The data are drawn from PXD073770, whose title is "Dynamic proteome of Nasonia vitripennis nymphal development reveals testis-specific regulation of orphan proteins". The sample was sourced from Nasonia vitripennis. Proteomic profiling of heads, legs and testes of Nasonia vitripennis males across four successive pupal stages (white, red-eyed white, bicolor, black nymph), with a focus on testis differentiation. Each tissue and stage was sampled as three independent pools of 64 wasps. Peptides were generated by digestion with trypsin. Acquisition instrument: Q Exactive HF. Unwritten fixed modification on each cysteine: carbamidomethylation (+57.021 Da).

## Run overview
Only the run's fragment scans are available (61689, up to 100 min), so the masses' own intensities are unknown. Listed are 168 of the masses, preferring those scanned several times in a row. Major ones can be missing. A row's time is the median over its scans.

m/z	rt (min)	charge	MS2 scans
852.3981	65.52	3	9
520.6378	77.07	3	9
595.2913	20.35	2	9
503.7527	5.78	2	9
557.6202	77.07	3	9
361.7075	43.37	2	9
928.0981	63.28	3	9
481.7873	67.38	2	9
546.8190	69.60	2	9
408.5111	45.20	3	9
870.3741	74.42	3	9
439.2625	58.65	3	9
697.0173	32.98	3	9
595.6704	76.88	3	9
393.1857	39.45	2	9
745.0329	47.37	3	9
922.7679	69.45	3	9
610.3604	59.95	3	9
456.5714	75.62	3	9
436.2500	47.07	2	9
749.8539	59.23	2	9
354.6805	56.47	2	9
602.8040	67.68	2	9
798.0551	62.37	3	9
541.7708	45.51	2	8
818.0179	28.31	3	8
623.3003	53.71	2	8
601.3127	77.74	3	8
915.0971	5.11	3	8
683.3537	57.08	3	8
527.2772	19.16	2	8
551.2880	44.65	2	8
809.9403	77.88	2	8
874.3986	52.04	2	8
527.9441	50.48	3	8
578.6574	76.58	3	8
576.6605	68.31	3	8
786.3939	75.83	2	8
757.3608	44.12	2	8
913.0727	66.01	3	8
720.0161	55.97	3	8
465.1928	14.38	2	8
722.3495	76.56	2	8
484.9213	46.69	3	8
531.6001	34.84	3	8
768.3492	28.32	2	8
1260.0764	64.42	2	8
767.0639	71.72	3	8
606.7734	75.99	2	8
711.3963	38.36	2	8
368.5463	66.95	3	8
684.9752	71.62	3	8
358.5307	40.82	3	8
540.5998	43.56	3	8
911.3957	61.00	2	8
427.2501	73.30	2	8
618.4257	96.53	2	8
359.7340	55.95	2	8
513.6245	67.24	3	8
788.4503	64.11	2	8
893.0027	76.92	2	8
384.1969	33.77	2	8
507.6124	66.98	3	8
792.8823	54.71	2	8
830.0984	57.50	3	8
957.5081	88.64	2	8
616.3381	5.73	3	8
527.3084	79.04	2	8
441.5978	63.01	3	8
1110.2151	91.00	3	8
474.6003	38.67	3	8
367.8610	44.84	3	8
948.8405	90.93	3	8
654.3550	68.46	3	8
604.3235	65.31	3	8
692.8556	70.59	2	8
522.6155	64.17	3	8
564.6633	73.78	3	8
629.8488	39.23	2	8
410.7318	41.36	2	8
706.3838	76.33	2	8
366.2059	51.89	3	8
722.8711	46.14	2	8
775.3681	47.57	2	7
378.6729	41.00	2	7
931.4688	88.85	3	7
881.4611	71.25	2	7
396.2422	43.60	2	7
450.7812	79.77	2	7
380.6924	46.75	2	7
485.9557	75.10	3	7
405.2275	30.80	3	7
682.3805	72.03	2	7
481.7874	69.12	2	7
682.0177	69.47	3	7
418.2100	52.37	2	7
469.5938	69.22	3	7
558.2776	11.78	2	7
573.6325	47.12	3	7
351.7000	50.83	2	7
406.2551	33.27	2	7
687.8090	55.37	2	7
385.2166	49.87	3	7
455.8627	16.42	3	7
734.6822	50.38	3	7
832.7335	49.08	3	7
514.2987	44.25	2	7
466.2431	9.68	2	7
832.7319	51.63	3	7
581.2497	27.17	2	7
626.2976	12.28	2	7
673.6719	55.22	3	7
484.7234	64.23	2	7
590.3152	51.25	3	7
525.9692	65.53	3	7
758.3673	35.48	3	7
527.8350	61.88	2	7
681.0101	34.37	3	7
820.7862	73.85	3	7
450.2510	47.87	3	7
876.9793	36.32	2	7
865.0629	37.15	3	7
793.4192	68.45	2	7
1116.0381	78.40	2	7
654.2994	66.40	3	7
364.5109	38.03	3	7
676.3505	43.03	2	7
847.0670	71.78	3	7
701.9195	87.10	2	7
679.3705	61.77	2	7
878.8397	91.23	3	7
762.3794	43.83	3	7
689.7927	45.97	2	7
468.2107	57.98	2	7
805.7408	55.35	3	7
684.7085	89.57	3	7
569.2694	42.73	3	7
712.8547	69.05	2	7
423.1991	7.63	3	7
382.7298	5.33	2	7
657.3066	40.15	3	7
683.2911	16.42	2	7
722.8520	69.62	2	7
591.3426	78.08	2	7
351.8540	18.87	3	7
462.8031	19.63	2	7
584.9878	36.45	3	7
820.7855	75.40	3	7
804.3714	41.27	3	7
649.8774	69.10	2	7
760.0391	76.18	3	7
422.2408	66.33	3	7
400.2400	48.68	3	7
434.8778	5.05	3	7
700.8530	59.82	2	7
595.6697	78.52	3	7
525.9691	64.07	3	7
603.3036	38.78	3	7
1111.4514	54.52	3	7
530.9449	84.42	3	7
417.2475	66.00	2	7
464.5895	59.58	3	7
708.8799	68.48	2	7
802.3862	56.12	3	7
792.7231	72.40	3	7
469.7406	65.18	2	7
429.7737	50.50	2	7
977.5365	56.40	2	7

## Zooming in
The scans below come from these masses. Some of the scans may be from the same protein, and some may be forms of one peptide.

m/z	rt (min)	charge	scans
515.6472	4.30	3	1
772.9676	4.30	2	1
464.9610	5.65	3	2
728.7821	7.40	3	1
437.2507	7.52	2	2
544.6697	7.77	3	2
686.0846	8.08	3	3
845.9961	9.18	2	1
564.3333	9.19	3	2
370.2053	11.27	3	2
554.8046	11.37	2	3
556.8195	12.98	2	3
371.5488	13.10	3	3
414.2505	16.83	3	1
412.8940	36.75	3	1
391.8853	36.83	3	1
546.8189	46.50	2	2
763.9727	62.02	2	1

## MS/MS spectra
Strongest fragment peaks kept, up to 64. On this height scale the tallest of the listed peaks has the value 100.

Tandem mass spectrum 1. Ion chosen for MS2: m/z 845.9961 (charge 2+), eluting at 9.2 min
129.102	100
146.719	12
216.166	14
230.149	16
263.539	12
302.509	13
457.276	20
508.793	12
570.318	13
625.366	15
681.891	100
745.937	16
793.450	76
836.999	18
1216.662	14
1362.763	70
Ranked matches: {"VTKPSEKKPAPAPAAAK": "good, 90%"}
Protein: Large ribosomal subunit protein uL23 N-terminal domain-containing protein (100119686, A0A7M7M2D1)
Fragment assignments:
129.102	100	y1-H2O
146.719	12	unknown
216.166	14	unknown
230.149	16	internal TK
263.539	12	unknown
302.509	13	unknown
457.276	20	y5
508.793	12	unknown
570.318	13	unknown
625.366	15	y7
681.891	100	y14^2
745.937	16	y15^2
793.450	76	y9
836.999	18	unknown
1216.662	14	unknown
1362.763	70	y14

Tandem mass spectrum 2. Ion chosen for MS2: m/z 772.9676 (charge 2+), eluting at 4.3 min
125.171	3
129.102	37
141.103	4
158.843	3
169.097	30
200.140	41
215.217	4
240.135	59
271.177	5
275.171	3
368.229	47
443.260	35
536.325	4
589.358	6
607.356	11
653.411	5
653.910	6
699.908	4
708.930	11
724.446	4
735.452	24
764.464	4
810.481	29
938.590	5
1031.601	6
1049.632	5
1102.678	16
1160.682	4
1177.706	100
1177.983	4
Ranked matches: {"PAAKPAAKPAAKPAQK": "firm, 99%"}
Protein: Large ribosomal subunit protein uL23 N-terminal domain-containing protein (100119686, A0A7M7M2D1)
Fragment assignments:
125.171	3	unknown
129.102	37	y1-H2O
141.103	4	a2
158.843	3	unknown
169.097	30	b2
200.140	41	internal AK
215.217	4	unknown
240.135	59	b3
271.177	5	internal AAK
275.171	3	y2
368.229	47	b4
443.260	35	y4
536.325	4	b6
589.358	6	y12^2
607.356	11	b7
653.411	5	y13^2
653.910	6	y13^2 M+1
699.908	4	b15^2
708.930	11	unknown
724.446	4	y15^2
735.452	24	b8
764.464	4	parent-NH3^2
810.481	29	y8
938.590	5	y9
1031.601	6	unknown
1049.632	5	unknown
1102.678	16	b12
1160.682	4	y12-NH3
1177.706	100	y12
1177.983	4	unknown

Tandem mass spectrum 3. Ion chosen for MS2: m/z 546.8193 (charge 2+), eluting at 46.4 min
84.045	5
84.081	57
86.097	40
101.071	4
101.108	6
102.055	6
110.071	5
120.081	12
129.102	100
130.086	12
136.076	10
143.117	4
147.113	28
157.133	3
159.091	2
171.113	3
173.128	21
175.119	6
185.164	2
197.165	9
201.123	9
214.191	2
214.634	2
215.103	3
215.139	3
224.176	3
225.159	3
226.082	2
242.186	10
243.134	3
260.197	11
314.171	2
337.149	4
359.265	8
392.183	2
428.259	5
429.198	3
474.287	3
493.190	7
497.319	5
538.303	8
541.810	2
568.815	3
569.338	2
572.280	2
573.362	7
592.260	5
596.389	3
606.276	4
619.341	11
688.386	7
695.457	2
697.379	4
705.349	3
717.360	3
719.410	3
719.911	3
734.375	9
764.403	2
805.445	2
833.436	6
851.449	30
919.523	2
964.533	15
Ranked matches: {"KLYDVDVLK": "firm, 99%"}
Protein: Large ribosomal subunit protein uL23 N-terminal domain-containing protein (100119686, A0A7M7M2D1)
Fragment assignments:
84.045	5	unknown
84.081	57	immonium K-NH3
86.097	40	immonium L/I
101.071	4	unknown
101.108	6	a1
102.055	6	unknown
110.071	5	unknown
120.081	12	unknown
129.102	100	y1-H2O
130.086	12	y1-NH3
136.076	10	immonium Y
143.117	4	unknown
147.113	28	y1
157.133	3	unknown
159.091	2	unknown
171.113	3	unknown
173.128	21	unknown
175.119	6	unknown
185.164	2	unknown
197.165	9	unknown
201.123	9	unknown
214.191	2	a2
214.634	2	unknown
215.103	3	internal DV
215.139	3	unknown
224.176	3	b2-H2O
225.159	3	b2-NH3
226.082	2	unknown
242.186	10	b2
243.134	3	unknown
260.197	11	y2
314.171	2	internal VDV
337.149	4	unknown
359.265	8	y3
392.183	2	internal LYD
428.259	5	unknown
429.198	3	internal DVDV
474.287	3	y4
493.190	7	internal YDVD
497.319	5	unknown
538.303	8	parent-NH3^2
541.810	2	unknown
568.815	3	unknown
569.338	2	unknown
572.280	2	unknown
573.362	7	y5
592.260	5	unknown
596.389	3	unknown
606.276	4	unknown
619.341	11	b5
688.386	7	y6
695.457	2	unknown
697.379	4	unknown
705.349	3	unknown
717.360	3	unknown
719.410	3	unknown
719.911	3	unknown
734.375	9	b6
764.403	2	unknown
805.445	2	a7
833.436	6	b7
851.449	30	y7
919.523	2	unknown
964.533	15	y8

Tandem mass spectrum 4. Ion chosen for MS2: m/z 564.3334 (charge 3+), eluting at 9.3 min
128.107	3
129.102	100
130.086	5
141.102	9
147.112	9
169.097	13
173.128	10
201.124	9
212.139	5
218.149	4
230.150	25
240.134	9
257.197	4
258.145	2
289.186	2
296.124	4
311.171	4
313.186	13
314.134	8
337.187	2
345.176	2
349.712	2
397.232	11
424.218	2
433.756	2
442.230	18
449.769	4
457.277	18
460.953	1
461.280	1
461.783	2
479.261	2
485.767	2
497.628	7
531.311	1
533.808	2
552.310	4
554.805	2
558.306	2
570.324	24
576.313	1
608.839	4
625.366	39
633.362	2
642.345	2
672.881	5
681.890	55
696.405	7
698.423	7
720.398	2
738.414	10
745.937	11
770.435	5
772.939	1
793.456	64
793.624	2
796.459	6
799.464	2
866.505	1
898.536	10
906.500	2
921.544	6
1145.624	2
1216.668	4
Same neutral mass as scan 1, in a different charge state and at about the same time. The peaks in common include scan 1's y5, y7, y9, y14^2 and y15^2.
Ranked matches: {"VTKPSEKKPAPAPAAAK": "firm, 99%"}
Protein: Large ribosomal subunit protein uL23 N-terminal domain-containing protein (100119686, A0A7M7M2D1)
Fragment assignments:
128.107	3	unknown
129.102	100	y1-H2O
130.086	5	y1-NH3
141.102	9	internal PA-CO
147.112	9	y1
169.097	13	internal PA
173.128	10	a2
201.124	9	b2
212.139	5	internal TK-H2O
218.149	4	y2
230.150	25	internal TK
240.134	9	internal APA
257.197	4	internal KK
258.145	2	internal EK
289.186	2	y3
296.124	4	internal PSE-H2O
311.171	4	internal APAA
313.186	13	y7^2
314.134	8	internal PSE
337.187	2	internal PAPA
345.176	2	internal SEK
349.712	2	unknown
397.232	11	y9^2
424.218	2	unknown
433.756	2	unknown
442.230	18	internal KPSE
449.769	4	b8^2
457.277	18	y5
460.953	1	unknown
461.280	1	y10^2
461.783	2	unknown
479.261	2	internal PAPAAA
485.767	2	unknown
497.628	7	y15^3
531.311	1	y16^3
533.808	2	b10^2
552.310	4	unknown
554.805	2	unknown
558.306	2	unknown
570.324	24	internal PSEKK
576.313	1	unknown
608.839	4	unknown
625.366	39	y7
633.362	2	y13^2
642.345	2	b6
672.881	5	y14-H2O^2
681.890	55	y14^2
696.405	7	y8
698.423	7	unknown
720.398	2	unknown
738.414	10	unknown
745.937	11	y15^2
770.435	5	b7
772.939	1	b16^2
793.456	64	y9
793.624	2	unknown
796.459	6	y16^2
799.464	2	unknown
866.505	1	unknown
898.536	10	b8
906.500	2	unknown
921.544	6	y10
1145.624	2	unknown
1216.668	4	unknown

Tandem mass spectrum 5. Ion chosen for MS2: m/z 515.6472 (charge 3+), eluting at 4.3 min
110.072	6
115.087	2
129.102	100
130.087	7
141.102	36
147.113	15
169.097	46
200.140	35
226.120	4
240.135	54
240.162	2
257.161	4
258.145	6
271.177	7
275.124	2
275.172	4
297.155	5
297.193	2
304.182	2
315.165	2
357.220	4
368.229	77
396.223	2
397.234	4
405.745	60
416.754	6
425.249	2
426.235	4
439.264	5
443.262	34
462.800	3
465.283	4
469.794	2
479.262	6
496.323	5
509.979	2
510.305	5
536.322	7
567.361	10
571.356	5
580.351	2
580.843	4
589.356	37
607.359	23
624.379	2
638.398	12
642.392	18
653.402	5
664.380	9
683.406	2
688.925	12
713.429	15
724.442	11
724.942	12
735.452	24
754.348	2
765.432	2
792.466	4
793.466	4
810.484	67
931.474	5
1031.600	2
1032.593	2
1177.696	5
The same neutral mass as scan 2, in a different charge state and at about the same time. Recurring here: scan 2's b8, y2, y4, y8, y12, y12^2, y13^2 and y15^2.
Ranked matches: {"PAAKPAAKPAAKPAQK": "firm, 99%"}
Protein: Large ribosomal subunit protein uL23 N-terminal domain-containing protein (100119686, A0A7M7M2D1)
Fragment assignments:
110.072	6	unknown
115.087	2	unknown
129.102	100	y1-H2O
130.087	7	y1-NH3
141.102	36	a2
147.113	15	y1
169.097	46	b2
200.140	35	internal AK
226.120	4	unknown
240.135	54	b3
240.162	2	unknown
257.161	4	y2-H2O
258.145	6	y2-NH3
271.177	7	internal AAK
275.124	2	unknown
275.172	4	y2
297.155	5	internal PAQ
297.193	2	internal AKP
304.182	2	b7^2
315.165	2	unknown
357.220	4	y7^2
368.229	77	b4
396.223	2	unknown
397.234	4	y8-NH3^2
405.745	60	y8^2
416.754	6	b9^2
425.249	2	y4-H2O
426.235	4	y4-NH3
439.264	5	unknown
443.262	34	y4
462.800	3	unknown
465.283	4	b5
469.794	2	y9^2
479.262	6	unknown
496.323	5	unknown
509.979	2	unknown
510.305	5	unknown
536.322	7	b6
567.361	10	unknown
571.356	5	y5
580.351	2	unknown
580.843	4	y12-NH3^2
589.356	37	y12^2
607.359	23	b7
624.379	2	unknown
638.398	12	unknown
642.392	18	y6
653.402	5	y13^2
664.380	9	unknown
683.406	2	unknown
688.925	12	y14^2
713.429	15	y7
724.442	11	y15^2
724.942	12	y15^2 M+1
735.452	24	b8
754.348	2	unknown
765.432	2	unknown
792.466	4	unknown
793.466	4	y8-NH3
810.484	67	y8
931.474	5	unknown
1031.600	2	unknown
1032.593	2	unknown
1177.696	5	y12

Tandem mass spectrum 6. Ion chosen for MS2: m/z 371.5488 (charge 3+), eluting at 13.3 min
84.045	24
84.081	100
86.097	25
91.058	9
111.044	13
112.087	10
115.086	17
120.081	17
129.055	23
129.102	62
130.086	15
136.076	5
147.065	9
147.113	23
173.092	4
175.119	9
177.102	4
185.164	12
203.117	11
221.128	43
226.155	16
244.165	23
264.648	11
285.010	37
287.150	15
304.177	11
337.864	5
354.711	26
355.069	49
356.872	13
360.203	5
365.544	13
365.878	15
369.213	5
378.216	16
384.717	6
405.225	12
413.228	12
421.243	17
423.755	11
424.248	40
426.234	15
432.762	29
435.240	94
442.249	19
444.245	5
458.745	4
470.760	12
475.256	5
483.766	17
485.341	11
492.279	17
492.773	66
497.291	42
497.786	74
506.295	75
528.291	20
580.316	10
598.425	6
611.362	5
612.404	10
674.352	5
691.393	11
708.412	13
Ranked matches: {"TFRPPRNPK": "firm, 99%"}
Protein: Large ribosomal subunit protein uL23 N-terminal domain-containing protein (100119686, A0A7M7M2D1)
Fragment assignments:
84.045	24	unknown
84.081	100	immonium K-NH3
86.097	25	unknown
91.058	9	unknown
111.044	13	unknown
112.087	10	immonium R-NH3
115.086	17	unknown
120.081	17	immonium F
129.055	23	unknown
129.102	62	y1-H2O
130.086	15	y1-NH3
136.076	5	unknown
147.065	9	unknown
147.113	23	y1
173.092	4	unknown
175.119	9	unknown
177.102	4	unknown
185.164	12	unknown
203.117	11	b3^2
221.128	43	a2
226.155	16	y2-H2O
244.165	23	y2
264.648	11	unknown
285.010	37	unknown
287.150	15	unknown
304.177	11	internal FR
337.864	5	y8^3
354.711	26	y6^2
355.069	49	unknown
356.872	13	unknown
360.203	5	unknown
365.544	13	parent-H2O^3
365.878	15	parent-NH3^3
369.213	5	b6-H2O^2
378.216	16	b6^2
384.717	6	unknown
405.225	12	b3
413.228	12	unknown
421.243	17	unknown
423.755	11	unknown
424.248	40	y7-NH3^2
426.234	15	b7-H2O^2
432.762	29	y7^2
435.240	94	b7^2
442.249	19	unknown
444.245	5	unknown
458.745	4	unknown
470.760	12	unknown
475.256	5	b8-NH3^2
483.766	17	b8^2
485.341	11	unknown
492.279	17	unknown
492.773	66	unknown
497.291	42	unknown
497.786	74	y8-NH3^2
506.295	75	y8^2
528.291	20	unknown
580.316	10	unknown
598.425	6	unknown
611.362	5	y5
612.404	10	unknown
674.352	5	unknown
691.393	11	y6-NH3
708.412	13	y6

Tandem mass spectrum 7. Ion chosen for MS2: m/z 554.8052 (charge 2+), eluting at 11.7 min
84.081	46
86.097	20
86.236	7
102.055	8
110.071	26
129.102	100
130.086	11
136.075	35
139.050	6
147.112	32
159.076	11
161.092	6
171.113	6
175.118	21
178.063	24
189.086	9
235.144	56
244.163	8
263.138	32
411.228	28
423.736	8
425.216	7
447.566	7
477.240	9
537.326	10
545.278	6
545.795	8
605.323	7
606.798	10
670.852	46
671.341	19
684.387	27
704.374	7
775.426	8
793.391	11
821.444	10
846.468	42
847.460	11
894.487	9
Ranked matches: {"TSVHFHRPK": "firm, 99%"}
Protein: Large ribosomal subunit protein uL23 N-terminal domain-containing protein (100119686, A0A7M7M2D1)
Fragment assignments:
84.081	46	immonium K-NH3
86.097	20	unknown
86.236	7	unknown
102.055	8	unknown
110.071	26	immonium H
129.102	100	y1-H2O
130.086	11	y1-NH3
136.075	35	unknown
139.050	6	unknown
147.112	32	y1
159.076	11	unknown
161.092	6	a2
171.113	6	unknown
175.118	21	unknown
178.063	24	unknown
189.086	9	b2
235.144	56	unknown
244.163	8	y2
263.138	32	unknown
411.228	28	y6^2
423.736	8	unknown
425.216	7	b4
447.566	7	unknown
477.240	9	unknown
537.326	10	y4
545.278	6	unknown
545.795	8	parent-H2O^2
605.323	7	unknown
606.798	10	unknown
670.852	46	unknown
671.341	19	unknown
684.387	27	y5
704.374	7	unknown
775.426	8	unknown
793.391	11	unknown
821.444	10	y6
846.468	42	unknown
847.460	11	unknown
894.487	9	unknown

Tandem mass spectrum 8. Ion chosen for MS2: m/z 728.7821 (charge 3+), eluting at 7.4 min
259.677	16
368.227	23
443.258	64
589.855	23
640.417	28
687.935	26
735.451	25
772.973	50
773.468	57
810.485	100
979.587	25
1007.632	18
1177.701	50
Compared with scan 2, the neutral mass is about 639.40 Da heavier. Shared peaks include that scan's y4, y8 and y12. Shifted by that mass: that scan's b4 to 1007.632 (b11 here).
Ranked matches: {"KVAAAAKPAAKPAAKPAAKPAQK": "tentative, 60%"}
Protein: Large ribosomal subunit protein uL23 N-terminal domain-containing protein (100119686, A0A7M7M2D1), if the peptide is right
Fragment assignments:
259.677	16	unknown
368.227	23	internal AAKP
443.258	64	y4
589.855	23	unknown
640.417	28	b7
687.935	26	b15^2
735.451	25	unknown
772.973	50	y16^2
773.468	57	unknown
810.485	100	y8
979.587	25	unknown
1007.632	18	b11
1177.701	50	y12

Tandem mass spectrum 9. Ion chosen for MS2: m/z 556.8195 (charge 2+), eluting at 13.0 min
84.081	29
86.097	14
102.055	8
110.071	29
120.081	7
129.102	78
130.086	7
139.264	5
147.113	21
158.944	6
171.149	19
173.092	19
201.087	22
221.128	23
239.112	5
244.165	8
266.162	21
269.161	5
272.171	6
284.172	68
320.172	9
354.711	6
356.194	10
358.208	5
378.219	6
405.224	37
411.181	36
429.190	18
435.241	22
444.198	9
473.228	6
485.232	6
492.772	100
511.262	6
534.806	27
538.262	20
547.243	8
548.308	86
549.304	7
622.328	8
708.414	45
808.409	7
Same neutral mass as scan 6, in a different charge state and at about the same time. Recurring here: that scan's b3, b6^2, b7^2, y1, y2, y6 and y6^2.
Ranked matches: {"TFRPPRNPK": "firm, 99%"}
Protein: Large ribosomal subunit protein uL23 N-terminal domain-containing protein (100119686, A0A7M7M2D1)
Fragment assignments:
84.081	29	immonium K-NH3
86.097	14	unknown
102.055	8	unknown
110.071	29	unknown
120.081	7	immonium F
129.102	78	y1-H2O
130.086	7	y1-NH3
139.264	5	unknown
147.113	21	y1
158.944	6	unknown
171.149	19	unknown
173.092	19	unknown
201.087	22	unknown
221.128	23	a2
239.112	5	unknown
244.165	8	y2
266.162	21	unknown
269.161	5	unknown
272.171	6	unknown
284.172	68	unknown
320.172	9	unknown
354.711	6	y6^2
356.194	10	unknown
358.208	5	y3
378.219	6	b6^2
405.224	37	b3
411.181	36	unknown
429.190	18	unknown
435.241	22	b7^2
444.198	9	unknown
473.228	6	unknown
485.232	6	unknown
492.772	100	unknown
511.262	6	unknown
534.806	27	unknown
538.262	20	unknown
547.243	8	unknown
548.308	86	parent-NH3^2
549.304	7	unknown
622.328	8	unknown
708.414	45	y6
808.409	7	unknown

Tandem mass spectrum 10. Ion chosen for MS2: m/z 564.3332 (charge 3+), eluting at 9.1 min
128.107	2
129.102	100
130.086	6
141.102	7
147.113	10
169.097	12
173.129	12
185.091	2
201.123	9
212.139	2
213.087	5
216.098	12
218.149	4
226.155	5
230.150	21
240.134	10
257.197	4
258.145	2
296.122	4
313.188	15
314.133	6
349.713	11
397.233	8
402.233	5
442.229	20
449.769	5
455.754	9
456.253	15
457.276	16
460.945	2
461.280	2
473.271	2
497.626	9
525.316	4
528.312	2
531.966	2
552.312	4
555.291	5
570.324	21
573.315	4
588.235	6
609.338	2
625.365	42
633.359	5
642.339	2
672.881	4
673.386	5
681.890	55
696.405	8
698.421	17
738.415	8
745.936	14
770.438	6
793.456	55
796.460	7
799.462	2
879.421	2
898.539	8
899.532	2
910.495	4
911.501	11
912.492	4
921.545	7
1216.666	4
The same neutral mass as scan 1, at another charge and at about the same time. Shared peaks include that scan's y5, y7, y9, y14^2 and y15^2.
Ranked matches: {"VTKPSEKKPAPAPAAAK": "firm, 99%"}
Protein: Large ribosomal subunit protein uL23 N-terminal domain-containing protein (100119686, A0A7M7M2D1)
Fragment assignments:
128.107	2	unknown
129.102	100	y1-H2O
130.086	6	y1-NH3
141.102	7	internal PA-CO
147.113	10	y1
169.097	12	internal PA
173.129	12	a2
185.091	2	internal PS
201.123	9	b2
212.139	2	internal TK-H2O
213.087	5	unknown
216.098	12	unknown
218.149	4	y2
226.155	5	internal KP
230.150	21	internal TK
240.134	10	internal APA
257.197	4	internal KK
258.145	2	internal EK
296.122	4	internal PSE-H2O
313.188	15	y7^2
314.133	6	internal PSE
349.713	11	unknown
397.233	8	y9^2
402.233	5	unknown
442.229	20	internal KPSE
449.769	5	b8^2
455.754	9	unknown
456.253	15	unknown
457.276	16	y5
460.945	2	unknown
461.280	2	y10^2
473.271	2	unknown
497.626	9	y15^3
525.316	4	unknown
528.312	2	y6
531.966	2	unknown
552.312	4	unknown
555.291	5	unknown
570.324	21	internal PSEKK
573.315	4	unknown
588.235	6	unknown
609.338	2	b12-NH3^2
625.365	42	y7
633.359	5	y13^2
642.339	2	b6
672.881	4	y14-H2O^2
673.386	5	y14-NH3^2
681.890	55	y14^2
696.405	8	y8
698.421	17	unknown
738.415	8	unknown
745.936	14	y15^2
770.438	6	b7
793.456	55	y9
796.460	7	y16^2
799.462	2	unknown
879.421	2	unknown
898.539	8	b8
899.532	2	unknown
910.495	4	unknown
911.501	11	unknown
912.492	4	unknown
921.545	7	y10
1216.666	4	unknown
Likely also present: TNPDPKAPASK/2 at m/z 563.30, with b2 at 216.098, y4 at 402.233, y5 at 473.271, y7 at 698.421, y9 at 910.495

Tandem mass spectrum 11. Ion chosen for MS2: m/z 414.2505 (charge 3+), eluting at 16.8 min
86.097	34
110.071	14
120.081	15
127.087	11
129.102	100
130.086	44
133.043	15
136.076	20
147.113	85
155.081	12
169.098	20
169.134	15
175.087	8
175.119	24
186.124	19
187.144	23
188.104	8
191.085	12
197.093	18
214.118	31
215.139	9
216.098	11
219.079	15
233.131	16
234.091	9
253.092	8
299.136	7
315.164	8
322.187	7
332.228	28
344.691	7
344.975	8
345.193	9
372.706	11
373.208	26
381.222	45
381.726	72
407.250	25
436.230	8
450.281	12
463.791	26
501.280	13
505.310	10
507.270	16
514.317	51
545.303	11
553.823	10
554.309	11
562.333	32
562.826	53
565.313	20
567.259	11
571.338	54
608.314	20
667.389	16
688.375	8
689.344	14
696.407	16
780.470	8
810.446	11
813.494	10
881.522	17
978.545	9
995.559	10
Ranked matches: {"VNTLIRPDGKK": "firm, 99%"}
Protein: Large ribosomal subunit protein uL23 N-terminal domain-containing protein (100119686, A0A7M7M2D1)
Fragment assignments:
86.097	34	immonium L/I
110.071	14	unknown
120.081	15	unknown
127.087	11	unknown
129.102	100	y1-H2O
130.086	44	y1-NH3
133.043	15	unknown
136.076	20	unknown
147.113	85	y1
155.081	12	unknown
169.098	20	unknown
169.134	15	unknown
175.087	8	unknown
175.119	24	unknown
186.124	19	a2
187.144	23	unknown
188.104	8	unknown
191.085	12	unknown
197.093	18	b2-NH3
214.118	31	b2
215.139	9	unknown
216.098	11	unknown
219.079	15	unknown
233.131	16	unknown
234.091	9	unknown
253.092	8	unknown
299.136	7	unknown
315.164	8	b3
322.187	7	unknown
332.228	28	y3
344.691	7	unknown
344.975	8	unknown
345.193	9	unknown
372.706	11	unknown
373.208	26	unknown
381.222	45	unknown
381.726	72	unknown
407.250	25	y7^2
436.230	8	unknown
450.281	12	unknown
463.791	26	y8^2
501.280	13	unknown
505.310	10	y9-H2O^2
507.270	16	unknown
514.317	51	y9^2
545.303	11	unknown
553.823	10	unknown
554.309	11	unknown
562.333	32	y10-H2O^2
562.826	53	y10-NH3^2
565.313	20	unknown
567.259	11	unknown
571.338	54	y10^2
608.314	20	unknown
667.389	16	unknown
688.375	8	unknown
689.344	14	unknown
696.407	16	unknown
780.470	8	unknown
810.446	11	unknown
813.494	10	y7
881.522	17	unknown
978.545	9	unknown
995.559	10	unknown

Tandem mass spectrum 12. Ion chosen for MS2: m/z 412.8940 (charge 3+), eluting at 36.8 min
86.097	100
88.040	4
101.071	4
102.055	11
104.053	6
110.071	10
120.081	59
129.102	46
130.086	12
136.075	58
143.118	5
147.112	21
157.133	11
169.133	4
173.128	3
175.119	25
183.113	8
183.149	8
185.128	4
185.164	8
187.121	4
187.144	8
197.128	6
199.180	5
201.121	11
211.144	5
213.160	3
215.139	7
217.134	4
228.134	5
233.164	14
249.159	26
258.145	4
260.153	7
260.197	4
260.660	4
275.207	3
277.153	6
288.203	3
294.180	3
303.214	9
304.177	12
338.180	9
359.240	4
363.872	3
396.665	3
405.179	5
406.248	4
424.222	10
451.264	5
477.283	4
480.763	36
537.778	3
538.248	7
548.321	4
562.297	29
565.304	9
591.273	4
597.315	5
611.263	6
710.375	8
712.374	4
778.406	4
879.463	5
Ranked matches: {"FPLTTEAAMKK": "firm, 99%"}
Protein: Large ribosomal subunit protein uL23 N-terminal domain-containing protein (100119686, A0A7M7M2D1)
Fragment assignments:
86.097	100	immonium L/I
88.040	4	unknown
101.071	4	unknown
102.055	11	immonium E
104.053	6	immonium M
110.071	10	unknown
120.081	59	immonium F
129.102	46	y1-H2O
130.086	12	y1-NH3
136.075	58	unknown
143.118	5	unknown
147.112	21	y1
157.133	11	unknown
169.133	4	unknown
173.128	3	unknown
175.119	25	unknown
183.113	8	unknown
183.149	8	unknown
185.128	4	unknown
185.164	8	unknown
187.121	4	unknown
187.144	8	unknown
197.128	6	unknown
199.180	5	unknown
201.121	11	unknown
211.144	5	unknown
213.160	3	unknown
215.139	7	unknown
217.134	4	a2
228.134	5	unknown
233.164	14	unknown
249.159	26	unknown
258.145	4	unknown
260.153	7	unknown
260.197	4	unknown
260.660	4	unknown
275.207	3	y2
277.153	6	unknown
288.203	3	unknown
294.180	3	unknown
303.214	9	unknown
304.177	12	unknown
338.180	9	unknown
359.240	4	unknown
363.872	3	y10^3
396.665	3	unknown
405.179	5	unknown
406.248	4	y3
424.222	10	unknown
451.264	5	unknown
477.283	4	y4
480.763	36	unknown
537.778	3	unknown
538.248	7	unknown
548.321	4	y5
562.297	29	unknown
565.304	9	unknown
591.273	4	unknown
597.315	5	unknown
611.263	6	unknown
710.375	8	unknown
712.374	4	unknown
778.406	4	y7
879.463	5	y8

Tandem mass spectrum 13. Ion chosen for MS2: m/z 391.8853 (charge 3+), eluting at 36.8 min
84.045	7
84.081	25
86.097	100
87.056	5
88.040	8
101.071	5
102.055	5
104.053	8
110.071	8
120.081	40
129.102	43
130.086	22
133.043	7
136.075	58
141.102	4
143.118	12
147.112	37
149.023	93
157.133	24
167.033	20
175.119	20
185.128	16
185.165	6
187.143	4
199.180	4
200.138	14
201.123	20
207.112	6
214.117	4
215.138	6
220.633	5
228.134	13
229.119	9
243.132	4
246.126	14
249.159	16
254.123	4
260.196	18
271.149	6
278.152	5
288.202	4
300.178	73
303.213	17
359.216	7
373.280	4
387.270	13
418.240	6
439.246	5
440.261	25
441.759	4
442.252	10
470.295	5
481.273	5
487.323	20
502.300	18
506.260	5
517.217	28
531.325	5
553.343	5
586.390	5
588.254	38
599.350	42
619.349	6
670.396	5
Ranked matches: {"NRMDAVNIIK": "firm, 99%"}
Protein: Large ribosomal subunit protein uL23 N-terminal domain-containing protein (100119686, A0A7M7M2D1)
Fragment assignments:
84.045	7	unknown
84.081	25	immonium K-NH3
86.097	100	immonium L/I
87.056	5	a1
88.040	8	immonium D
101.071	5	unknown
102.055	5	unknown
104.053	8	immonium M
110.071	8	unknown
120.081	40	unknown
129.102	43	y1-H2O
130.086	22	y1-NH3
133.043	7	unknown
136.075	58	unknown
141.102	4	unknown
143.118	12	unknown
147.112	37	y1
149.023	93	unknown
157.133	24	unknown
167.033	20	unknown
175.119	20	unknown
185.128	16	unknown
185.165	6	unknown
187.143	4	y3^2
199.180	4	unknown
200.138	14	unknown
201.123	20	unknown
207.112	6	unknown
214.117	4	unknown
215.138	6	unknown
220.633	5	unknown
228.134	13	unknown
229.119	9	unknown
243.132	4	unknown
246.126	14	unknown
249.159	16	unknown
254.123	4	b2-NH3
260.196	18	y2
271.149	6	b2
278.152	5	unknown
288.202	4	unknown
300.178	73	unknown
303.213	17	unknown
359.216	7	unknown
373.280	4	y3
387.270	13	unknown
418.240	6	unknown
439.246	5	unknown
440.261	25	unknown
441.759	4	unknown
442.252	10	unknown
470.295	5	y4-NH3
481.273	5	unknown
487.323	20	y4
502.300	18	unknown
506.260	5	unknown
517.217	28	b4
531.325	5	unknown
553.343	5	unknown
586.390	5	y5
588.254	38	b5
599.350	42	unknown
619.349	6	unknown
670.396	5	unknown

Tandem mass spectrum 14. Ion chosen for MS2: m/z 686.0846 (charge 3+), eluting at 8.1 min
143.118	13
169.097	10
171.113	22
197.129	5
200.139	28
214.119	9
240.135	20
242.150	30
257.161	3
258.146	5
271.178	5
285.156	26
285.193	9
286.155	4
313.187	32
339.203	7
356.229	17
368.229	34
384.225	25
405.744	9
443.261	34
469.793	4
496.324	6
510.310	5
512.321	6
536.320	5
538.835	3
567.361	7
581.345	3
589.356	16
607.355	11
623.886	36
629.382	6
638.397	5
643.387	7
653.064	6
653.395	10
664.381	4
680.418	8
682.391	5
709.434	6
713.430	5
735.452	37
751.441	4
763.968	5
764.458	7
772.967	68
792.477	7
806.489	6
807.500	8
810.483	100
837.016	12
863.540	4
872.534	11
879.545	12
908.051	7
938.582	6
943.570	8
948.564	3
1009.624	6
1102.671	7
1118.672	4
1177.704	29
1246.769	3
Compared with scan 2, the neutral mass is about 511.31 Da heavier. Shared peaks include that scan's y4, y8, y9, y12 and y12^2. Shifted by that mass: scan 2's b3 to 751.441 (b9 here), b4 to 879.545 (b10 here), b7 to 1118.672 (b13 here), b8 to 1246.769 (b14 here).
Ranked matches: {"VAAAAKPAAKPAAKPAAKPAQK": "firm, 99%"}
Protein: Large ribosomal subunit protein uL23 N-terminal domain-containing protein (100119686, A0A7M7M2D1)
Fragment assignments:
143.118	13	a2
169.097	10	internal PA
171.113	22	b2
197.129	5	unknown
200.139	28	internal AK
214.119	9	internal AAA
240.135	20	internal PAA
242.150	30	b3
257.161	3	y2-H2O
258.146	5	y2-NH3
271.178	5	internal AAK
285.156	26	internal AAAA
285.193	9	a4
286.155	4	unknown
313.187	32	b4
339.203	7	unknown
356.229	17	a5
368.229	34	internal AAKP
384.225	25	b5
405.744	9	y8^2
443.261	34	y4
469.793	4	y9^2
496.324	6	unknown
510.310	5	unknown
512.321	6	b6
536.320	5	internal PAAKPA
538.835	3	unknown
567.361	7	unknown
581.345	3	unknown
589.356	16	y12^2
607.355	11	unknown
623.886	36	b14^2
629.382	6	y20^3
638.397	5	unknown
643.387	7	unknown
653.064	6	y21^3
653.395	10	y21^3 M+1
664.381	4	unknown
680.418	8	unknown
682.391	5	unknown
709.434	6	unknown
713.430	5	y7
735.452	37	unknown
751.441	4	b9
763.968	5	unknown
764.458	7	y16-NH3^2
772.967	68	y16^2
792.477	7	unknown
806.489	6	unknown
807.500	8	b18^2
810.483	100	y8
837.016	12	y17^2
863.540	4	unknown
872.534	11	y18^2
879.545	12	b10
908.051	7	y19^2
938.582	6	y9
943.570	8	y20^2
948.564	3	unknown
1009.624	6	y10
1102.671	7	unknown
1118.672	4	b13
1177.704	29	y12
1246.769	3	b14

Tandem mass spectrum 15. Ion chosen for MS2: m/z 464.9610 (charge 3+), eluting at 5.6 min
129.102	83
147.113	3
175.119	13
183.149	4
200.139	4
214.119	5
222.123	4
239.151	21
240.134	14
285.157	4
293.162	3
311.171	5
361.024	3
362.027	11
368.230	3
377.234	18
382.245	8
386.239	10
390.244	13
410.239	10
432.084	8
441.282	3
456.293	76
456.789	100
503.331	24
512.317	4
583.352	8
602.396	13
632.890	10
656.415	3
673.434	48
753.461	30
Ranked matches: {"KVAAAAKPAAKPAAK": "firm, 99%"}
Protein: Large ribosomal subunit protein uL23 N-terminal domain-containing protein (100119686, A0A7M7M2D1)
Fragment assignments:
129.102	83	y1-H2O
147.113	3	y1
175.119	13	unknown
183.149	4	unknown
200.139	4	y2-H2O
214.119	5	unknown
222.123	4	unknown
239.151	21	unknown
240.134	14	unknown
285.157	4	unknown
293.162	3	unknown
311.171	5	unknown
361.024	3	unknown
362.027	11	unknown
368.230	3	y4-H2O
377.234	18	y8^2
382.245	8	unknown
386.239	10	y4
390.244	13	unknown
410.239	10	unknown
432.084	8	unknown
441.282	3	b5
456.293	76	unknown
456.789	100	unknown
503.331	24	unknown
512.317	4	b6
583.352	8	y13^2
602.396	13	unknown
632.890	10	y14^2
656.415	3	unknown
673.434	48	unknown
753.461	30	y8

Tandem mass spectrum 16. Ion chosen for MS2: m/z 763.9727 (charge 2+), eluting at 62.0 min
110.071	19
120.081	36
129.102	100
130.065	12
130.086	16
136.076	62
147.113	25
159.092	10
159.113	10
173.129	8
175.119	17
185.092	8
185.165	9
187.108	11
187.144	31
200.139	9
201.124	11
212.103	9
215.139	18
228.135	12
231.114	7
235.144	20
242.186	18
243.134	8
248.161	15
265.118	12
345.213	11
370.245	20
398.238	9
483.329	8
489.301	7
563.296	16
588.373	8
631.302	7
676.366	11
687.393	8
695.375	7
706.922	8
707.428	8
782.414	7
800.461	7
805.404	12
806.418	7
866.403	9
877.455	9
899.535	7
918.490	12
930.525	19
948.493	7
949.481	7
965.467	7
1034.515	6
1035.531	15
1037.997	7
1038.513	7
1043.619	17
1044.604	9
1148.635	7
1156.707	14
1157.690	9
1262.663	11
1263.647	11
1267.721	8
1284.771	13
Ranked matches: no peptide assigned

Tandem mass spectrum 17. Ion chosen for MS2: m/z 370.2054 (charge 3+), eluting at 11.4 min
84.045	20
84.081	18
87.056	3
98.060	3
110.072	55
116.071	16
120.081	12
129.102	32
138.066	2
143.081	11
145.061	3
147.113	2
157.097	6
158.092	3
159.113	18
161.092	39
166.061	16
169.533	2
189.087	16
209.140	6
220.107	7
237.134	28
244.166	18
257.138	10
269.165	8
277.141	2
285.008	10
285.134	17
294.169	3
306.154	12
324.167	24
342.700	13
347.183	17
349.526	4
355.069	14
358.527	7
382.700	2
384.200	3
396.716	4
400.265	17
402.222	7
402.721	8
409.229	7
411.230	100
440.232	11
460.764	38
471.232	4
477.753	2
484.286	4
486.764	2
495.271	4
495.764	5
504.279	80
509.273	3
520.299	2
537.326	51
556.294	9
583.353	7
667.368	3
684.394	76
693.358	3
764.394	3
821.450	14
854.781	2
Same neutral mass as scan 7, in a different charge state and at about the same time. Recurring here: scan 7's b2, y1, y2, y4, y5, y6 and y6^2.
Ranked matches: {"TSVHFHRPK": "firm, 99%"}
Protein: Large ribosomal subunit protein uL23 N-terminal domain-containing protein (100119686, A0A7M7M2D1)
Fragment assignments:
84.045	20	unknown
84.081	18	immonium K-NH3
87.056	3	unknown
98.060	3	unknown
110.072	55	immonium H
116.071	16	unknown
120.081	12	immonium F
129.102	32	y1-H2O
138.066	2	unknown
143.081	11	unknown
145.061	3	unknown
147.113	2	y1
157.097	6	unknown
158.092	3	unknown
159.113	18	unknown
161.092	39	a2
166.061	16	unknown
169.533	2	unknown
189.087	16	b2
209.140	6	internal VH-CO
220.107	7	unknown
237.134	28	internal VH
244.166	18	y2
257.138	10	internal HF-CO
269.165	8	y4^2
277.141	2	unknown
285.008	10	unknown
285.134	17	internal HF
294.169	3	internal HR
306.154	12	internal SVH-H2O
324.167	24	internal SVH
342.700	13	y5^2
347.183	17	unknown
349.526	4	unknown
355.069	14	unknown
358.527	7	unknown
382.700	2	unknown
384.200	3	internal VHF
396.716	4	unknown
400.265	17	y3
402.222	7	unknown
402.721	8	unknown
409.229	7	unknown
411.230	100	y6^2
440.232	11	unknown
460.764	38	y7^2
471.232	4	internal SVHF
477.753	2	unknown
484.286	4	unknown
486.764	2	unknown
495.271	4	y8-H2O^2
495.764	5	y8-NH3^2
504.279	80	y8^2
509.273	3	unknown
520.299	2	y4-NH3
537.326	51	y4
556.294	9	unknown
583.353	7	unknown
667.368	3	y5-NH3
684.394	76	y5
693.358	3	unknown
764.394	3	unknown
821.450	14	y6
854.781	2	unknown

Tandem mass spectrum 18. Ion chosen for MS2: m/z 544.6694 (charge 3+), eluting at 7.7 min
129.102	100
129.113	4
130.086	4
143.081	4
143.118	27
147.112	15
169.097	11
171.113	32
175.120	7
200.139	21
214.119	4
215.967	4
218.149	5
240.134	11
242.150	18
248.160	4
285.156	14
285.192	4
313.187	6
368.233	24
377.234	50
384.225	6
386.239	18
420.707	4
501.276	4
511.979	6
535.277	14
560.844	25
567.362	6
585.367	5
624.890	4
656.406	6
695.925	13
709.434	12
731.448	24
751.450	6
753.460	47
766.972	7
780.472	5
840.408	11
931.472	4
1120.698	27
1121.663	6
Compared with scan 14, this peptide measures about 424.25 Da lighter. Recurring here: that scan's b2, b3, b4, b5 and b9. Shifted by that mass, divided by the ion's charge: that scan's y8 to 386.239 (y4 here), y10 to 585.367 (y6 here), y12 to 753.460 (y8 here), y12^2 to 377.234 (y8^2 here), y16^2 to 560.844 (y12^2 here).
Ranked matches: {"VAAAAKPAAKPAAKPAAK": "firm, 99%"}
Protein: Large ribosomal subunit protein uL23 N-terminal domain-containing protein (100119686, A0A7M7M2D1)
Fragment assignments:
129.102	100	y1-H2O
129.113	4	unknown
130.086	4	y1-NH3
143.081	4	internal AA
143.118	27	a2
147.112	15	y1
169.097	11	internal PA
171.113	32	b2
175.120	7	unknown
200.139	21	y2-H2O
214.119	4	internal AAA
215.967	4	unknown
218.149	5	y2
240.134	11	internal PAA
242.150	18	b3
248.160	4	unknown
285.156	14	internal AAAA
285.192	4	a4
313.187	6	b4
368.233	24	unknown
377.234	50	y8^2
384.225	6	b5
386.239	18	y4
420.707	4	unknown
501.276	4	unknown
511.979	6	unknown
535.277	14	unknown
560.844	25	y12^2
567.362	6	unknown
585.367	5	y6
624.890	4	y13^2
656.406	6	y7
695.925	13	y15^2
709.434	12	unknown
731.448	24	y16^2
751.450	6	b9
753.460	47	y8
766.972	7	y17^2
780.472	5	unknown
840.408	11	unknown
931.472	4	unknown
1120.698	27	unknown
1121.663	6	unknown

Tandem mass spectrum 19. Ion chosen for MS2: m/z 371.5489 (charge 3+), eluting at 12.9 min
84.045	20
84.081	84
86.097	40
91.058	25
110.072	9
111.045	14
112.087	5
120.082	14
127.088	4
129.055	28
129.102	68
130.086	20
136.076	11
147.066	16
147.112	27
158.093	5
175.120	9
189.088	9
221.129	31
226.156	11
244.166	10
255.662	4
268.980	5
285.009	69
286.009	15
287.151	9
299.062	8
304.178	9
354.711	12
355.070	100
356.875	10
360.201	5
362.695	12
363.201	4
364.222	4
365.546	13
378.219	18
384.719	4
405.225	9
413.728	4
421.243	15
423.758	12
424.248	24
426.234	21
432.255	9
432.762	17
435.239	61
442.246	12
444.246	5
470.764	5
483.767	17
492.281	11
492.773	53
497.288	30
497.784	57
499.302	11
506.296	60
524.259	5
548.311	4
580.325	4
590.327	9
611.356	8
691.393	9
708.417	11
The same precursor as scan 6 and at about the same time. Recurring here: scan 6's b7^2, b8^2, y1, y2, y6, y6^2, y7^2 and y8^2.
Ranked matches: {"TFRPPRNPK": "firm, 99%"}
Protein: Large ribosomal subunit protein uL23 N-terminal domain-containing protein (100119686, A0A7M7M2D1)
Fragment assignments:
84.045	20	unknown
84.081	84	immonium K-NH3
86.097	40	unknown
91.058	25	unknown
110.072	9	unknown
111.045	14	unknown
112.087	5	immonium R-NH3
120.082	14	immonium F
127.088	4	unknown
129.055	28	unknown
129.102	68	y1-H2O
130.086	20	y1-NH3
136.076	11	unknown
147.066	16	unknown
147.112	27	y1
158.093	5	unknown
175.120	9	unknown
189.088	9	unknown
221.129	31	a2
226.156	11	y2-H2O
244.166	10	y2
255.662	4	unknown
268.980	5	unknown
285.009	69	unknown
286.009	15	unknown
287.151	9	unknown
299.062	8	unknown
304.178	9	unknown
354.711	12	y6^2
355.070	100	unknown
356.875	10	unknown
360.201	5	unknown
362.695	12	unknown
363.201	4	unknown
364.222	4	unknown
365.546	13	parent-H2O^3
378.219	18	b6^2
384.719	4	unknown
405.225	9	b3
413.728	4	unknown
421.243	15	unknown
423.758	12	unknown
424.248	24	y7-NH3^2
426.234	21	b7-H2O^2
432.255	9	unknown
432.762	17	y7^2
435.239	61	b7^2
442.246	12	unknown
444.246	5	unknown
470.764	5	unknown
483.767	17	b8^2
492.281	11	unknown
492.773	53	unknown
497.288	30	unknown
497.784	57	y8-NH3^2
499.302	11	unknown
506.296	60	y8^2
524.259	5	unknown
548.311	4	unknown
580.325	4	unknown
590.327	9	unknown
611.356	8	unknown
691.393	9	y6-NH3
708.417	11	y6

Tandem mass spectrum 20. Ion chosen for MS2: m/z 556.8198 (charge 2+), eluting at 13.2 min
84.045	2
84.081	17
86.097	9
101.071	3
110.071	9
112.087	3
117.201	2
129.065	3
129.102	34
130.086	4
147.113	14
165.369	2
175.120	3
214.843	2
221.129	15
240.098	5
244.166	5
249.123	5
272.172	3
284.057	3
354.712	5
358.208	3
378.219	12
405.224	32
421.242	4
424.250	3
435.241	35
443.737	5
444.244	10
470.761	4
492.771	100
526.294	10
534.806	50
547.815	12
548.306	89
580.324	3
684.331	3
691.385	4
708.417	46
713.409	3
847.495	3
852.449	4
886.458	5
The same neutral mass as scan 19, in a different charge state and at about the same time. Shared peaks include scan 19's b3, b6^2, b7^2, y1, y2, y6 and y6^2.
Ranked matches: {"TFRPPRNPK": "firm, 99%"}
Protein: Large ribosomal subunit protein uL23 N-terminal domain-containing protein (100119686, A0A7M7M2D1)
Fragment assignments:
84.045	2	unknown
84.081	17	immonium K-NH3
86.097	9	unknown
101.071	3	unknown
110.071	9	unknown
112.087	3	immonium R-NH3
117.201	2	unknown
129.065	3	unknown
129.102	34	y1-H2O
130.086	4	y1-NH3
147.113	14	y1
165.369	2	unknown
175.120	3	unknown
214.843	2	unknown
221.129	15	a2
240.098	5	unknown
244.166	5	y2
249.123	5	b2
272.172	3	unknown
284.057	3	unknown
354.712	5	y6^2
358.208	3	y3
378.219	12	b6^2
405.224	32	b3
421.242	4	unknown
424.250	3	y7-NH3^2
435.241	35	b7^2
443.737	5	unknown
444.244	10	unknown
470.761	4	unknown
492.771	100	unknown
526.294	10	unknown
534.806	50	unknown
547.815	12	parent-H2O^2
548.306	89	parent-NH3^2
580.324	3	unknown
684.331	3	unknown
691.385	4	y6-NH3
708.417	46	y6
713.409	3	unknown
847.495	3	y7-NH3
852.449	4	b7-NH3
886.458	5	unknown

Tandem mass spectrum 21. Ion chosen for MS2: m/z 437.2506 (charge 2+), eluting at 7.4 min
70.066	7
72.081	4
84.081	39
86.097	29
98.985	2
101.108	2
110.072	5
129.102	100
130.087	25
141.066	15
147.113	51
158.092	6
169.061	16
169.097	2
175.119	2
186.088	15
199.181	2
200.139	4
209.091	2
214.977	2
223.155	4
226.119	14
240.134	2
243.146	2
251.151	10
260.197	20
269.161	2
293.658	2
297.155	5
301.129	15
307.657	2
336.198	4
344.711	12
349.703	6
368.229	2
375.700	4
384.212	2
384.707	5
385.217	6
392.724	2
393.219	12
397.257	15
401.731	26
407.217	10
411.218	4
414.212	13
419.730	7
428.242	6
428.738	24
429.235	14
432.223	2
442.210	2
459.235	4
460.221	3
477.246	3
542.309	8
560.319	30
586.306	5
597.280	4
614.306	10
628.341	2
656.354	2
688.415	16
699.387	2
Ranked matches: {"ANKYHIK": "firm, 99%"}
Protein: Large ribosomal subunit protein uL23 N-terminal domain-containing protein (100119686, A0A7M7M2D1)
Fragment assignments:
70.066	7	unknown
72.081	4	unknown
84.081	39	immonium K-NH3
86.097	29	immonium L/I
98.985	2	unknown
101.108	2	immonium K
110.072	5	immonium H
129.102	100	y1-H2O
130.087	25	y1-NH3
141.066	15	unknown
147.113	51	y1
158.092	6	a2
169.061	16	b2-NH3
169.097	2	unknown
175.119	2	unknown
186.088	15	b2
199.181	2	unknown
200.139	4	unknown
209.091	2	unknown
214.977	2	unknown
223.155	4	internal HI-CO
226.119	14	unknown
240.134	2	unknown
243.146	2	internal NK
251.151	10	internal HI
260.197	20	y2
269.161	2	unknown
293.658	2	unknown
297.155	5	b3-NH3
301.129	15	internal YH
307.657	2	b5^2
336.198	4	y5-NH3^2
344.711	12	y5^2
349.703	6	unknown
368.229	2	unknown
375.700	4	unknown
384.212	2	unknown
384.707	5	unknown
385.217	6	unknown
392.724	2	unknown
393.219	12	y6-NH3^2
397.257	15	y3
401.731	26	y6^2
407.217	10	unknown
411.218	4	unknown
414.212	13	internal YHI
419.730	7	unknown
428.242	6	parent-H2O^2
428.738	24	parent-NH3^2
429.235	14	unknown
432.223	2	unknown
442.210	2	unknown
459.235	4	b4-H2O
460.221	3	b4-NH3
477.246	3	b4
542.309	8	y4-H2O
560.319	30	y4
586.306	5	a5
597.280	4	b5-NH3
614.306	10	b5
628.341	2	unknown
656.354	2	unknown
688.415	16	y5
699.387	2	unknown

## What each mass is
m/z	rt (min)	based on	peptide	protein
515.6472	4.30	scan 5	PAAKPAAKPAAKPAQK	Large ribosomal subunit protein uL23 N-terminal domain-containing protein (A0A7M7M2D1)
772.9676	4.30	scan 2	PAAKPAAKPAAKPAQK	Large ribosomal subunit protein uL23 N-terminal domain-containing protein (A0A7M7M2D1)
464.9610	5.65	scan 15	KVAAAAKPAAKPAAK	Large ribosomal subunit protein uL23 N-terminal domain-containing protein (A0A7M7M2D1)
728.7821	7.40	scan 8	KVAAAAKPAAKPAAKPAAKPAQK (uncertain)	Large ribosomal subunit protein uL23 N-terminal domain-containing protein (A0A7M7M2D1), if the peptide is right
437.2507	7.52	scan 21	ANKYHIK	Large ribosomal subunit protein uL23 N-terminal domain-containing protein (A0A7M7M2D1)
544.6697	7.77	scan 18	VAAAAKPAAKPAAKPAAK	Large ribosomal subunit protein uL23 N-terminal domain-containing protein (A0A7M7M2D1)
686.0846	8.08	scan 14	VAAAAKPAAKPAAKPAAKPAQK	Large ribosomal subunit protein uL23 N-terminal domain-containing protein (A0A7M7M2D1)
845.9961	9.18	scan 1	VTKPSEKKPAPAPAAAK	Large ribosomal subunit protein uL23 N-terminal domain-containing protein (A0A7M7M2D1)
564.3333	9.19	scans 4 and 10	VTKPSEKKPAPAPAAAK	Large ribosomal subunit protein uL23 N-terminal domain-containing protein (A0A7M7M2D1)
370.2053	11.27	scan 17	TSVHFHRPK	Large ribosomal subunit protein uL23 N-terminal domain-containing protein (A0A7M7M2D1)
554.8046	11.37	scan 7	TSVHFHRPK	Large ribosomal subunit protein uL23 N-terminal domain-containing protein (A0A7M7M2D1)
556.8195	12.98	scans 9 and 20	TFRPPRNPK	Large ribosomal subunit protein uL23 N-terminal domain-containing protein (A0A7M7M2D1)
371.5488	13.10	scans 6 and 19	TFRPPRNPK	Large ribosomal subunit protein uL23 N-terminal domain-containing protein (A0A7M7M2D1)
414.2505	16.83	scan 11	VNTLIRPDGKK	Large ribosomal subunit protein uL23 N-terminal domain-containing protein (A0A7M7M2D1)
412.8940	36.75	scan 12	FPLTTEAAMKK	Large ribosomal subunit protein uL23 N-terminal domain-containing protein (A0A7M7M2D1)
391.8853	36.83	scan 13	NRMDAVNIIK	Large ribosomal subunit protein uL23 N-terminal domain-containing protein (A0A7M7M2D1)
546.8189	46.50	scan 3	KLYDVDVLK	Large ribosomal subunit protein uL23 N-terminal domain-containing protein (A0A7M7M2D1)
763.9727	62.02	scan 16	unknown	-

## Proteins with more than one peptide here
- Scans 1, 2, 3, 4, 5, 6, 7, 9, 10, 11, 12, 13, 14, 15, 17, 18, 19, 20 and 21: 12 peptides of Large ribosomal subunit protein uL23 N-terminal domain-containing protein (100119686, A0A7M7M2D1). These scans cover residues 40-79, 133-150, 160-180, 195-201 and 206-225 of its 247 residues. Scan 8 may belong here too.